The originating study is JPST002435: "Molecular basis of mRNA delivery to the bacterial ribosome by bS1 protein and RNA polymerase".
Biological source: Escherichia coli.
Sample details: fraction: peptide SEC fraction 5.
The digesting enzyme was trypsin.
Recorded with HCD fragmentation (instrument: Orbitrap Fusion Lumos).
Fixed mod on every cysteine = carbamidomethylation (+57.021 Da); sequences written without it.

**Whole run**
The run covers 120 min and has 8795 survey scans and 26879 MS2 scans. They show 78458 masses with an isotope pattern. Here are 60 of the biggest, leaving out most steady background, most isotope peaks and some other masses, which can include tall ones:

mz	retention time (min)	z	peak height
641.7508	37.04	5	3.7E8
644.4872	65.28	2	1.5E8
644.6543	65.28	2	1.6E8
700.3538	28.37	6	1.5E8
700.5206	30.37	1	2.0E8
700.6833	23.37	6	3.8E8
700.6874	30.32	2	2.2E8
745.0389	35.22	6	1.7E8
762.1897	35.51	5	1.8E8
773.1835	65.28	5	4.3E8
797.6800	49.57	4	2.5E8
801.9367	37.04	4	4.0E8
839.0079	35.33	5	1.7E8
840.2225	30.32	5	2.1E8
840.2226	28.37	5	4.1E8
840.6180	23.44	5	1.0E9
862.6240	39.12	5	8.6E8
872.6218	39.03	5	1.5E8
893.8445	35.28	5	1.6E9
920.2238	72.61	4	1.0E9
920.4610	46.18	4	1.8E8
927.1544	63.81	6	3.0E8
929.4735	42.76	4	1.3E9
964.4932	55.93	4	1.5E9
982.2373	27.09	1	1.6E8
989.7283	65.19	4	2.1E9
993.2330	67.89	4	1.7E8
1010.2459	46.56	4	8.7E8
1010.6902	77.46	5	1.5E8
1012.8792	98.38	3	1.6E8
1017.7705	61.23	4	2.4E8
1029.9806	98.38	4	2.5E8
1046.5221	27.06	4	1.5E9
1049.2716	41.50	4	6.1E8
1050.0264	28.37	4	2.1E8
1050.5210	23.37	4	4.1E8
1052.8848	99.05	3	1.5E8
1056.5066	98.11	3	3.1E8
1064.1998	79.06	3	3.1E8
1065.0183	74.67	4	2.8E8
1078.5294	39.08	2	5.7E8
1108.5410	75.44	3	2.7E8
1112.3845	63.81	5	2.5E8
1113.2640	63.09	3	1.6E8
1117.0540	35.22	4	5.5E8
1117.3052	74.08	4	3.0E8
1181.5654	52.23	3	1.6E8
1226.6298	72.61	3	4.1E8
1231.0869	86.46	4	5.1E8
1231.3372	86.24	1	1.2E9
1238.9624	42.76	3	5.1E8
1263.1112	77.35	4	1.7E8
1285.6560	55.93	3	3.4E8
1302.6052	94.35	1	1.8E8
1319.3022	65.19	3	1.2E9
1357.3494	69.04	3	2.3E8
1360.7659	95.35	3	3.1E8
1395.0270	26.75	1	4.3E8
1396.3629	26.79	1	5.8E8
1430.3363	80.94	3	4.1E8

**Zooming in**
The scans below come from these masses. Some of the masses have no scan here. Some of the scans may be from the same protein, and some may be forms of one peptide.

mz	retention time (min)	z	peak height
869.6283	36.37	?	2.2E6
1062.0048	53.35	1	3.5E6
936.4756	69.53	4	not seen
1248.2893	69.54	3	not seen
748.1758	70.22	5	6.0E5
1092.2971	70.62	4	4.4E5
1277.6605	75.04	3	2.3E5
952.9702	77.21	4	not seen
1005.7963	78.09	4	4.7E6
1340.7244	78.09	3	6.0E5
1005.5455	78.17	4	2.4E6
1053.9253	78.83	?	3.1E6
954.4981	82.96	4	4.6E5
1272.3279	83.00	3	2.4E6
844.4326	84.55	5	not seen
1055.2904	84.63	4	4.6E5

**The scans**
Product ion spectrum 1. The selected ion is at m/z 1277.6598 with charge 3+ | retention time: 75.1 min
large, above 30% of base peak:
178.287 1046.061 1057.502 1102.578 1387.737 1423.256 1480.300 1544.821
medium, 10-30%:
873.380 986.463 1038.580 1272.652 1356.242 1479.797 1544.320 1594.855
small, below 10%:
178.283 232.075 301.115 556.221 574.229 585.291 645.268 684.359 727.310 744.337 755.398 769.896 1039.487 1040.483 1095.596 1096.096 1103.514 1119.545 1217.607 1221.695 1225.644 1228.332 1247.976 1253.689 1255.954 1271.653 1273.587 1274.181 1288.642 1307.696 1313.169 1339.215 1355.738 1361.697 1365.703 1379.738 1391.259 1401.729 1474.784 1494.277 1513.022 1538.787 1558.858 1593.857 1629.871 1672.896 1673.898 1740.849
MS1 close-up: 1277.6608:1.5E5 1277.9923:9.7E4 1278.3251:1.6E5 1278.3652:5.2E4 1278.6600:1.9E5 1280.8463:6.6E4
Leading candidate: ACLNDAVELAPGDTTLVPTGLAIHIADPSLAAMM[Oxidation]LPR
Assignment confidence: possible, 50%
Other contenders: ACLNDAVELAPGDTTLVPTGLAIHIADPSLAAM[Oxidation]MLPR - possible, 40%
Too few site-determining ions to place the modification firmly.
Assigned peaks, taking the likeliest candidate: 232.075 is b2, 301.115 is NDA internal, 556.221 is b5-H2O, 574.229 is b5, 585.291 is PGDTTL internal, 645.268 is b6, 727.310 is b7-NH3, 744.337 is b7, 769.896 is y14++, 873.380 is b8, 986.463 is b9, 1038.580 is y10-CH4SO, 1039.487 is b10-H2O, 1040.483 is b10-NH3, 1046.061 is y20++, 1057.502 is b10, 1095.596 is y21++, 1096.096 is y21++ iso1, 1102.578 is y10, 1217.607 is y11, 1271.653 is prec-H2O+++, 1288.642 is y12, 1307.696 is b26++, 1339.215 is y26++, 1355.738 is y27-CH4SO++, 1356.242 is y27-CH4SO++ iso1, 1387.737 is y27++, 1391.259 is y28-CH4SO++, 1401.729 is y13, 1423.256 is y28++, 1474.784 is y14-CH4SO, 1479.797 is y29++, 1480.300 is y29++ iso1, 1538.787 is y14, 1544.320 is y30++, 1544.821 is y30++ iso1, 1593.857 is y31++, 1740.849 is b17

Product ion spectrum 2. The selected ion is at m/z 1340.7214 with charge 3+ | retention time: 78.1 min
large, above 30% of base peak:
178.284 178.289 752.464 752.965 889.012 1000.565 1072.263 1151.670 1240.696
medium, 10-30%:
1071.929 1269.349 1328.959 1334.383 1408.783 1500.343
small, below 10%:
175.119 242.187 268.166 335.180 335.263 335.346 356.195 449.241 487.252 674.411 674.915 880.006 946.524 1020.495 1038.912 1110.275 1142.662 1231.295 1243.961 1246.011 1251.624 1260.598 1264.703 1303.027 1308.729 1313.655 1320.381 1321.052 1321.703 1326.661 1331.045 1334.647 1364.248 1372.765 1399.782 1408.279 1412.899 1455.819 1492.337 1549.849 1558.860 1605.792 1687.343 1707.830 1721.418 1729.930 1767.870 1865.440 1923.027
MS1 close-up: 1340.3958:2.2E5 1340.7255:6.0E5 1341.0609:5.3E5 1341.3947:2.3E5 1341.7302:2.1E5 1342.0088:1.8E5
Leading candidate: ITAYIEDVDALAQAGADIIAIDGTDRPRPVPVETLLAR selected as M+1
Assignment confidence: probable, 90%
Other contenders: -
Assigned peaks: 175.119 is y1, 268.166 is b3-H2O, 449.241 is b4, 674.411 is y12++, 674.915 is y12++ iso1, 752.464 is y13++, 752.965 is y13++ iso1, 880.006 is y16-H2O++, 889.012 is y16++, 946.524 is y17++, 1020.495 is b9, 1142.662 is y21-H2O++, 1151.670 is y21++, 1264.703 is y24-NH3++, 1308.729 is y25++, 1334.383 is prec-H2O+++, 1364.248 is y26-NH3++, 1372.765 is y26++, 1408.279 is y27++, 1408.783 is y27++ iso1, 1455.819 is y28-H2O++, 1500.343 is y29++, 1923.027 is b37++

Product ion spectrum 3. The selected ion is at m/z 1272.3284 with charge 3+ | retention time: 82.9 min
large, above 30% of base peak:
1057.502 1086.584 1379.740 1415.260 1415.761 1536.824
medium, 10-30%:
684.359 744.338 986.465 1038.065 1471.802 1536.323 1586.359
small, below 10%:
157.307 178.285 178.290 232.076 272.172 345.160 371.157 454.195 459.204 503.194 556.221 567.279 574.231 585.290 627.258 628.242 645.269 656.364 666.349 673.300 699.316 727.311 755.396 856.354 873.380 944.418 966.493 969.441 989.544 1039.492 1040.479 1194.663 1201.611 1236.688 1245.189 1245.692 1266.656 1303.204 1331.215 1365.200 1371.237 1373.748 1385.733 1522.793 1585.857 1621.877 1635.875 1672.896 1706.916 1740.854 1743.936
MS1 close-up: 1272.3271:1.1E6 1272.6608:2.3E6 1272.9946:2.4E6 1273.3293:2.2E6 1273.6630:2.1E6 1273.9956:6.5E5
Leading candidate: ACLNDAVELAPGDTTLVPTGLAIHIADPSLAAMMLPR
Assignment confidence: confident, 99%
Other contenders: -
Assigned peaks: 232.076 is b2, 272.172 is y2, 345.160 is b3, 371.157 is PGDT internal, 459.204 is b4, 503.194 is CLND internal, 556.221 is b5-H2O, 574.231 is b5, 585.290 is PGDTTL internal, 627.258 is b6-H2O, 628.242 is b6-NH3, 645.269 is b6, 684.359 is y13-H2O++, 727.311 is b7-NH3, 744.338 is b7, 856.354 is b8-NH3, 873.380 is b8, 969.441 is b9-NH3, 986.465 is b9, 1038.065 is y20++, 1039.492 is b10-H2O, 1040.479 is b10-NH3, 1057.502 is b10, 1086.584 is y10, 1194.663 is y23++, 1201.611 is y11, 1245.189 is y24++, 1245.692 is y24++ iso1, 1266.656 is prec-NH3+++, 1331.215 is y26++, 1365.200 is b27++, 1371.237 is y27-NH3++, 1379.740 is y27++, 1385.733 is y13, 1415.260 is y28++, 1415.761 is y28++ iso1, 1471.802 is y29++, 1522.793 is y14, 1536.323 is y30++, 1536.824 is y30++ iso1, 1585.857 is y31++, 1586.359 is y31++ iso1, 1635.875 is y15, 1706.916 is y16, 1740.854 is b17

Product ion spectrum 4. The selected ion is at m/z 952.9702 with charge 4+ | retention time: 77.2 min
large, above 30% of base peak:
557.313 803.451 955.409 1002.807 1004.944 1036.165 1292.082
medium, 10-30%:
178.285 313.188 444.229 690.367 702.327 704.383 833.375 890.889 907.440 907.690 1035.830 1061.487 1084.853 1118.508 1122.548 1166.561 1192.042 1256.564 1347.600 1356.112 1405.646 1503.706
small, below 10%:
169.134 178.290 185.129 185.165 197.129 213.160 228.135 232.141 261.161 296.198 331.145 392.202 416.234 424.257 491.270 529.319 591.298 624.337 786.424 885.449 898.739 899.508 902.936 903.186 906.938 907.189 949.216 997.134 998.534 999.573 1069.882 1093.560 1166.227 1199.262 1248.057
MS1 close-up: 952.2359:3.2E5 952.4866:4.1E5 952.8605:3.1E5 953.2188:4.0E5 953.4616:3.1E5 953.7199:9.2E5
Leading candidate: IAQMIFVPVVQAEFNLVEDFDATDRGEGGFGHSGR
Assignment confidence: confident, 99%
Other contenders: -
Assigned peaks: 169.134 is VP-CO internal, 185.129 is b2, 185.165 is LV-CO internal, 197.129 is VP internal, 213.160 is LV internal, 228.135 is VQ internal, 232.141 is y2, 261.161 is IF internal, 296.198 is VPV internal, 313.188 is b3, 331.145 is AQM internal, 392.202 is MIF internal, 416.234 is a4, 424.257 is PVVQ internal, 444.229 is b4, 491.270 is MIFV internal, 529.319 is a5, 557.313 is b5, 624.337 is PVVQAE internal, 702.327 is y14++, 704.383 is b6, 786.424 is b7-NH3, 803.451 is b7, 833.375 is y16++, 890.889 is y17++, 906.938 is y33++++, 907.189 is y33++++ iso1, 907.440 is y33++++ iso2, 907.690 is y33++++ iso3, 955.409 is y18++, 999.573 is b9, 1002.807 is y28+++, 1004.944 is y19++, 1035.830 is y29+++, 1036.165 is y29+++ iso1, 1061.487 is y20++, 1084.853 is y30+++, 1118.508 is y21++, 1122.548 is y31+++, 1166.227 is y32+++, 1166.561 is y32+++ iso1, 1192.042 is y22++, 1248.057 is y23-NH3++, 1256.564 is y23++, 1292.082 is y24++, 1347.600 is y25-NH3++, 1356.112 is y25++, 1405.646 is y26++, 1503.706 is y28++

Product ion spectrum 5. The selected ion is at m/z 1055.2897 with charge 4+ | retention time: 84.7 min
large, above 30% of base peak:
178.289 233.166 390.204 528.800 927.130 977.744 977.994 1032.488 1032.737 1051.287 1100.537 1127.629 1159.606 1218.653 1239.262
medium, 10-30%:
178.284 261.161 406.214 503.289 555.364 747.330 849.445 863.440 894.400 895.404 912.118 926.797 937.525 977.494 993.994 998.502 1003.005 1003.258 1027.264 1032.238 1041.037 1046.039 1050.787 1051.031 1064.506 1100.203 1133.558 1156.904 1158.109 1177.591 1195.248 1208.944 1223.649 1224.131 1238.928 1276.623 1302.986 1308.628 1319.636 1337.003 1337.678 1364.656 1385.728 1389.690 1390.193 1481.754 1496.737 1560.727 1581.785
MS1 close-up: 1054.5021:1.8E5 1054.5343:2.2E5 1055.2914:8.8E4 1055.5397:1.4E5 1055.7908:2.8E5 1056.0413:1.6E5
Leading candidate: LPTPWGDFLMVGFEELATGHDHVALVYGDISGHTPVLAR
Assignment confidence: possible, 60%
Other contenders: something unlisted - possible, 40%
Assigned peaks: 555.364 is y5, 912.118 is b25+++, 937.525 is y9, 977.494 is y36++++, 977.744 is y36++++ iso1, 977.994 is y36++++ iso2, 1050.787 is prec-H2O++++, 1051.031 is prec-NH3++++, 1051.287 is prec-NH3++++ iso1, 1158.109 is y22++, 1302.986 is y36+++, 1385.728 is y13

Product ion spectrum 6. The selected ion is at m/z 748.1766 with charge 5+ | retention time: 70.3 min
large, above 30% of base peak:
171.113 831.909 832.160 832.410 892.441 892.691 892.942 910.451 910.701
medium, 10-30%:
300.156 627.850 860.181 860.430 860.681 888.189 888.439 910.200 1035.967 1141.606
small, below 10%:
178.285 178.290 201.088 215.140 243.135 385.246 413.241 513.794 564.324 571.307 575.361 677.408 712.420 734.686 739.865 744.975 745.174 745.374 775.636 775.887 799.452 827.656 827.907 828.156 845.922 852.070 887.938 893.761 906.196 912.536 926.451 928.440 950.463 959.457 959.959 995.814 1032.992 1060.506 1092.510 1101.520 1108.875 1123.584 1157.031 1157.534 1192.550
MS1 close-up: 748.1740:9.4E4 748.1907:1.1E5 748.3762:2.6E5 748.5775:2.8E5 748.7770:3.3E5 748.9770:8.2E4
Leading candidate: VAEIPELHAVSEFIHFACTSEDIN[Deamidated]NLSHALMLK
Assignment confidence: likely, 70%
Other contenders: VAEIPELHAVSEFIHFACTSEDINN[Deamidated]LSHALMLK - unlikely, 20%
Too few site-determining ions to place the modification firmly.
Assigned peaks, taking the likeliest candidate: 171.113 is b2, 300.156 is b3, 385.246 is a4, 413.241 is b4, 513.794 is y9++, 571.307 is y10++, 575.361 is y5, 627.850 is y11++, 712.420 is y6, 734.686 is y19+++, 799.452 is y7, 912.536 is y8, 926.451 is y24+++, 950.463 is y17-H2O++, 959.457 is y17++, 959.959 is y17++ iso1, 995.814 is y26+++, 1032.992 is y18++, 1092.510 is y19-H2O++, 1101.520 is y19++, 1108.875 is y29+++, 1141.606 is y10

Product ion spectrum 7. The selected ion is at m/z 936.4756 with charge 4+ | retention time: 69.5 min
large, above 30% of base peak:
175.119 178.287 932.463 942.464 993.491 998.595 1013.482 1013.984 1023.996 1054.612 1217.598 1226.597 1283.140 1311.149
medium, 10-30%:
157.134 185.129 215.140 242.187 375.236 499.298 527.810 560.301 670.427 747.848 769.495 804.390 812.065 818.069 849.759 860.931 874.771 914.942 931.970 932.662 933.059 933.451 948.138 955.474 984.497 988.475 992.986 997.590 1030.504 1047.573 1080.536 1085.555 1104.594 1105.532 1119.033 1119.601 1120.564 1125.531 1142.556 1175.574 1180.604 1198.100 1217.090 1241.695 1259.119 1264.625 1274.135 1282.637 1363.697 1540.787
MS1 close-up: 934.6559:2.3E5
Leading candidate: NLTALASTEPTQQDLLAFLDDELTPNNQEEQKR
Assignment confidence: possible, 60%
Other contenders: something unlisted - possible, 40%
Assigned peaks: 175.119 is y1, 914.942 is y15++, 931.970 is prec-H2O++++, 948.138 is y24+++, 988.475 is y16++, 1023.996 is y17++, 1080.536 is y18++, 1125.531 is y9-NH3, 1142.556 is y9

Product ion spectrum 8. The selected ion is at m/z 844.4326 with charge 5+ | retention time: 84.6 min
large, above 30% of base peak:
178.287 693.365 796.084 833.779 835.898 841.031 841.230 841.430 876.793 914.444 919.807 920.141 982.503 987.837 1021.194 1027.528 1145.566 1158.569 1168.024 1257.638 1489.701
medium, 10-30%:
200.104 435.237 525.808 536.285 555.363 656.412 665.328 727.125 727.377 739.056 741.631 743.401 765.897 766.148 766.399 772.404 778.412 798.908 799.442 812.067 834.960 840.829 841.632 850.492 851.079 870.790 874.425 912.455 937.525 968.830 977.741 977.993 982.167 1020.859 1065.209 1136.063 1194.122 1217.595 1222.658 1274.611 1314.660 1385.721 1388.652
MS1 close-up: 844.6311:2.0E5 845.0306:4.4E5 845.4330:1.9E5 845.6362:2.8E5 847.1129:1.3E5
Leading candidate: LPTPWGDFLMVGFEELATGHDHVALVYGDISGHTPVLAR
Assignment confidence: confident, 99%
Other contenders: -
Assigned peaks: 435.237 is HTPV internal, 525.808 is y10++, 555.363 is y5, 656.412 is y6, 693.365 is y13++, 772.404 is y22+++, 796.084 is y23+++, 799.442 is y15++, 833.779 is y24+++, 834.960 is y16++, 840.829 is prec-H2O^5, 841.031 is prec-NH3^5, 841.230 is prec-NH3^5 iso1, 841.430 is prec-NH3^5 iso2, 841.632 is prec-NH3^5 iso3, 850.492 is y8, 874.425 is b24+++, 876.793 is y25+++, 914.444 is b8, 919.807 is y26+++, 920.141 is y26+++ iso1, 937.525 is y9, 968.830 is y27+++, 987.837 is y28+++, 1020.859 is y29+++, 1021.194 is y29+++ iso1, 1027.528 is b9, 1158.569 is b10, 1222.658 is y12, 1257.638 is b11, 1314.660 is b12, 1385.721 is y13

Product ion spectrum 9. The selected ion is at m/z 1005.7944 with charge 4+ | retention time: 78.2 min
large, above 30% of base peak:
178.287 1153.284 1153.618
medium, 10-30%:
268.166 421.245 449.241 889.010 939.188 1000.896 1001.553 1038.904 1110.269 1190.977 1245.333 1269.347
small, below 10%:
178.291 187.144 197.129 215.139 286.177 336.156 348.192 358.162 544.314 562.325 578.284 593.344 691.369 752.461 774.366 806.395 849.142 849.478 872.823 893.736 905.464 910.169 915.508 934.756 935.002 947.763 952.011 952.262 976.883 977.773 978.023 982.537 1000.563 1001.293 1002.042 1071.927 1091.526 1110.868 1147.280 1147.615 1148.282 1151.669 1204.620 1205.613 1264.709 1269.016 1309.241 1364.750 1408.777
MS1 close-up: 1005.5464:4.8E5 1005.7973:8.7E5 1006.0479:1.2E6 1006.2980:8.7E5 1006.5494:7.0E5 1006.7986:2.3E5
Leading candidate: ITAYIEDVDALAQAGADIIAIDGTDRPRPVPVETLLAR selected as M+1
Assignment confidence: likely, 75%
Other contenders: ITAYIEDVDALAQ[Deamidated]AGADIIAIDGTDRPRPVPVETLLAR - unlikely, 15%
A deamidated peptide is hard to tell from a heavier isotope of the unmodified one.
Assigned peaks, taking the likeliest candidate: 187.144 is a2, 197.129 is b2-H2O, 215.139 is b2, 268.166 is b3-H2O, 286.177 is b3, 336.156 is TAY internal, 348.192 is AYI internal, 358.162 is IED internal, 421.245 is a4, 449.241 is b4, 544.314 is b5-H2O, 562.325 is b5, 691.369 is b6, 752.461 is y13++, 806.395 is b7, 849.142 is y24+++, 849.478 is y24+++ iso1, 872.823 is y25+++, 889.010 is y16++, 905.464 is b8, 915.508 is y26+++, 939.188 is y27+++, 952.011 is y36++++, 952.262 is y36++++ iso1, 976.883 is y28+++, 1000.563 is y29+++, 1000.896 is y29+++ iso1, 1001.293 is prec-NH3++++, 1038.904 is y30+++, 1071.927 is y31+++, 1091.526 is b10, 1110.269 is y32+++, 1151.669 is y21++, 1153.284 is y33+++, 1153.618 is y33+++ iso1, 1190.977 is y34+++, 1204.620 is b11, 1205.613 is b11 iso1, 1245.333 is y35+++, 1264.709 is y24-NH3++, 1269.016 is y36+++, 1269.347 is y36+++ iso1

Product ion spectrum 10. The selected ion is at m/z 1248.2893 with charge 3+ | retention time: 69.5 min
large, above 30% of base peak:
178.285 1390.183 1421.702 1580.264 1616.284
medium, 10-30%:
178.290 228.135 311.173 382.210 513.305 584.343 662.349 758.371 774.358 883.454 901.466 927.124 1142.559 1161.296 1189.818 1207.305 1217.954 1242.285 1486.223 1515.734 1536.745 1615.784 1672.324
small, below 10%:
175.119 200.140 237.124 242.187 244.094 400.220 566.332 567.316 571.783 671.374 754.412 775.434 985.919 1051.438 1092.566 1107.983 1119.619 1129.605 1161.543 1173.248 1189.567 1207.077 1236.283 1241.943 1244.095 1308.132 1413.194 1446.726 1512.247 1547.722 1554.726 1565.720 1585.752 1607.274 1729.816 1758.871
Leading candidate: NLTALASTEPTQQDLLAFLDDELTPNNQEEQKR
Assignment confidence: probable, 90%
Other contenders: -
Assigned peaks: 175.119 is y1, 200.140 is a2, 228.135 is b2, 244.094 is QD internal, 311.173 is b3-H2O, 382.210 is b4-H2O, 400.220 is b4, 513.305 is b5, 566.332 is b6-H2O, 567.316 is b6-NH3, 571.783 is y9++, 584.343 is b6, 671.374 is b7, 754.412 is b8-H2O, 883.454 is b9-H2O, 901.466 is b9, 1142.559 is y9, 1242.285 is prec-H2O+++, 1413.194 is y24-NH3++, 1421.702 is y24++, 1486.223 is y25++, 1536.745 is y26++, 1580.264 is y27++, 1607.274 is y28-NH3++, 1615.784 is y28++, 1616.284 is y28++ iso1, 1672.324 is y29++

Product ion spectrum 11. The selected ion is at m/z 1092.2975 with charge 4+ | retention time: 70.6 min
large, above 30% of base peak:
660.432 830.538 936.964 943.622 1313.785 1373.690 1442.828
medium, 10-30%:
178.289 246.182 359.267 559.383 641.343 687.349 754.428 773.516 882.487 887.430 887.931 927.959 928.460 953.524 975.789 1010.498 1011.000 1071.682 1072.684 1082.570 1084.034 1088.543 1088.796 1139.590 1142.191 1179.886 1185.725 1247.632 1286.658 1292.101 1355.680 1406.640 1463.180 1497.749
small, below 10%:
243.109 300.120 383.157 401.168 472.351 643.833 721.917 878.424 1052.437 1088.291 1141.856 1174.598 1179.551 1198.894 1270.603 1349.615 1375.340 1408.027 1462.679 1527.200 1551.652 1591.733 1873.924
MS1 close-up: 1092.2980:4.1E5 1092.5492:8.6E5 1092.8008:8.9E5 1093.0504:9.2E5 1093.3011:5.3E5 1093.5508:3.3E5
Leading candidate: IYQHVLQAEGFSPSDTVFFDDNADNIEGANQLGITSILVK
Assignment confidence: confident, 99%
Other contenders: -
Assigned peaks: 243.109 is NQ internal, 246.182 is y2, 300.120 is PSD internal, 359.267 is y3, 401.168 is PSDT internal, 472.351 is y4, 559.383 is y5, 641.343 is b5, 643.833 is b11++, 660.432 is y6, 687.349 is b12++, 721.917 is y14++, 754.428 is b6, 773.516 is y7, 830.538 is y8, 878.424 is b16-H2O++, 882.487 is b7, 887.430 is b16++, 887.931 is b16++ iso1, 927.959 is b17-H2O++, 928.460 is b17-H2O++ iso1, 936.964 is b17++, 943.622 is y9, 953.524 is b8, 1010.498 is b18++, 1011.000 is b18++ iso1, 1071.682 is y10, 1072.684 is y10 iso1, 1082.570 is b9, 1084.034 is b19++, 1139.590 is b10, 1185.725 is y11, 1247.632 is y23++, 1286.658 is b11, 1313.785 is y13, 1355.680 is b12-H2O, 1373.690 is b12, 1442.828 is y14, 1462.679 is b26++, 1463.180 is b26++ iso1, 1527.200 is b27++

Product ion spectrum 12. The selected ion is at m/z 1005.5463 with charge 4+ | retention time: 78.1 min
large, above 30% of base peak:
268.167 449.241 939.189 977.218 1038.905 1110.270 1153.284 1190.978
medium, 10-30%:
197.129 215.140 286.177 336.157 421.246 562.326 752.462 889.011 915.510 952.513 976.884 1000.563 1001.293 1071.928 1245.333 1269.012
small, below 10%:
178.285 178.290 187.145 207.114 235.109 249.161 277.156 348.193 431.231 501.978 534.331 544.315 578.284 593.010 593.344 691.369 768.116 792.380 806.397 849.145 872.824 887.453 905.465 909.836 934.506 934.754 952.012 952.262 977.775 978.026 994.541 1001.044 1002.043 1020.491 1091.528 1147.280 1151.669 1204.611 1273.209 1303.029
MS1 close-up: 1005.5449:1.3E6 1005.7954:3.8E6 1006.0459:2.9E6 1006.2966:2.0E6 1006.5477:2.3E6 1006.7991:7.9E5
Leading candidate: ITAYIEDVDALAQAGADIIAIDGTDRPRPVPVETLLAR
Assignment confidence: probable, 90%
Other contenders: -
Assigned peaks: 187.145 is a2, 197.129 is b2-H2O, 207.114 is AY-CO internal, 215.140 is b2, 235.109 is AY internal, 249.161 is YI-CO internal, 268.167 is b3-H2O, 277.156 is YI internal, 286.177 is b3, 336.157 is TAY internal, 348.193 is AYI internal, 421.246 is a4, 431.231 is b4-H2O, 449.241 is b4, 501.978 is y13+++, 534.331 is a5, 544.315 is b5-H2O, 562.326 is b5, 593.010 is y16+++, 593.344 is y16+++ iso1, 691.369 is b6, 752.462 is y13++, 768.116 is y21+++, 806.397 is b7, 849.145 is y24+++, 872.824 is y25+++, 887.453 is b8-H2O, 889.011 is y16++, 905.465 is b8, 915.510 is y26+++, 939.189 is y27+++, 952.012 is y36++++, 952.262 is y36++++ iso1, 952.513 is y36++++ iso2, 976.884 is y28+++, 977.218 is y28+++ iso1, 1000.563 is y29+++, 1001.044 is prec-H2O++++, 1001.293 is prec-NH3++++, 1020.491 is b9, 1038.905 is y30+++, 1071.928 is y31+++, 1091.528 is b10, 1110.270 is y32+++, 1151.669 is y21++, 1153.284 is y33+++, 1190.978 is y34+++, 1204.611 is b11, 1245.333 is y35+++, 1269.012 is y36+++, 1273.209 is y24++

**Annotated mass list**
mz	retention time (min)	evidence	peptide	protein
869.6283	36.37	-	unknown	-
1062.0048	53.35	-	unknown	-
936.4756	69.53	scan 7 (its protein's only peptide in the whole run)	NLTALASTEPTQQDLLAFLDDELTPNNQEEQKR (uncertain)	dinG, if the peptide is right (rests on one peptide)
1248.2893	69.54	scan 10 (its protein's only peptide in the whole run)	NLTALASTEPTQQDLLAFLDDELTPNNQEEQKR	dinG (rests on one peptide)
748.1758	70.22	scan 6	VAEIPELHAVSEFIHFACTSEDIN[Deamidated]NLSHALMLK (site uncertain)	purB
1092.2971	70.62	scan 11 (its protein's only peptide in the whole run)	IYQHVLQAEGFSPSDTVFFDDNADNIEGANQLGITSILVK	yihX (rests on one peptide)
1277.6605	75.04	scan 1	ACLNDAVELAPGDTTLVPTGLAIHIADPSLAAMM[Oxidation]LPR (site uncertain)	a variant or close relative of dut
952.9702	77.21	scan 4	IAQMIFVPVVQAEFNLVEDFDATDRGEGGFGHSGR	dut
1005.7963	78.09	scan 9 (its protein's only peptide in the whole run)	ITAYIEDVDALAQAGADIIAIDGTDRPRPVPVETLLAR selected as M+1 (uncertain)	nanE (rests on one peptide)
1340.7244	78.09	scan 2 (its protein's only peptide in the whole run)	ITAYIEDVDALAQAGADIIAIDGTDRPRPVPVETLLAR selected as M+1	nanE (rests on one peptide)
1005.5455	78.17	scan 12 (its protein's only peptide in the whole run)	ITAYIEDVDALAQAGADIIAIDGTDRPRPVPVETLLAR	nanE (rests on one peptide)
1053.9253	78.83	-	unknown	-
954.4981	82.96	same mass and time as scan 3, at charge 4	ACLNDAVELAPGDTTLVPTGLAIHIADPSLAAMMLPR	a variant or close relative of dut
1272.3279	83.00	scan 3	ACLNDAVELAPGDTTLVPTGLAIHIADPSLAAMMLPR	a variant or close relative of dut
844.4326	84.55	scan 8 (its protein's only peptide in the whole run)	LPTPWGDFLMVGFEELATGHDHVALVYGDISGHTPVLAR	ribA (rests on one peptide)
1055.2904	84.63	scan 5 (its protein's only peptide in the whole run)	LPTPWGDFLMVGFEELATGHDHVALVYGDISGHTPVLAR (uncertain)	ribA, if the peptide is right (rests on one peptide)

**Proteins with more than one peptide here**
- Scans 1, 3 and 4: 2 peptides of Deoxyuridine 5'-triphosphate nucleotidohydrolase (dut, P64007) or of its close relatives.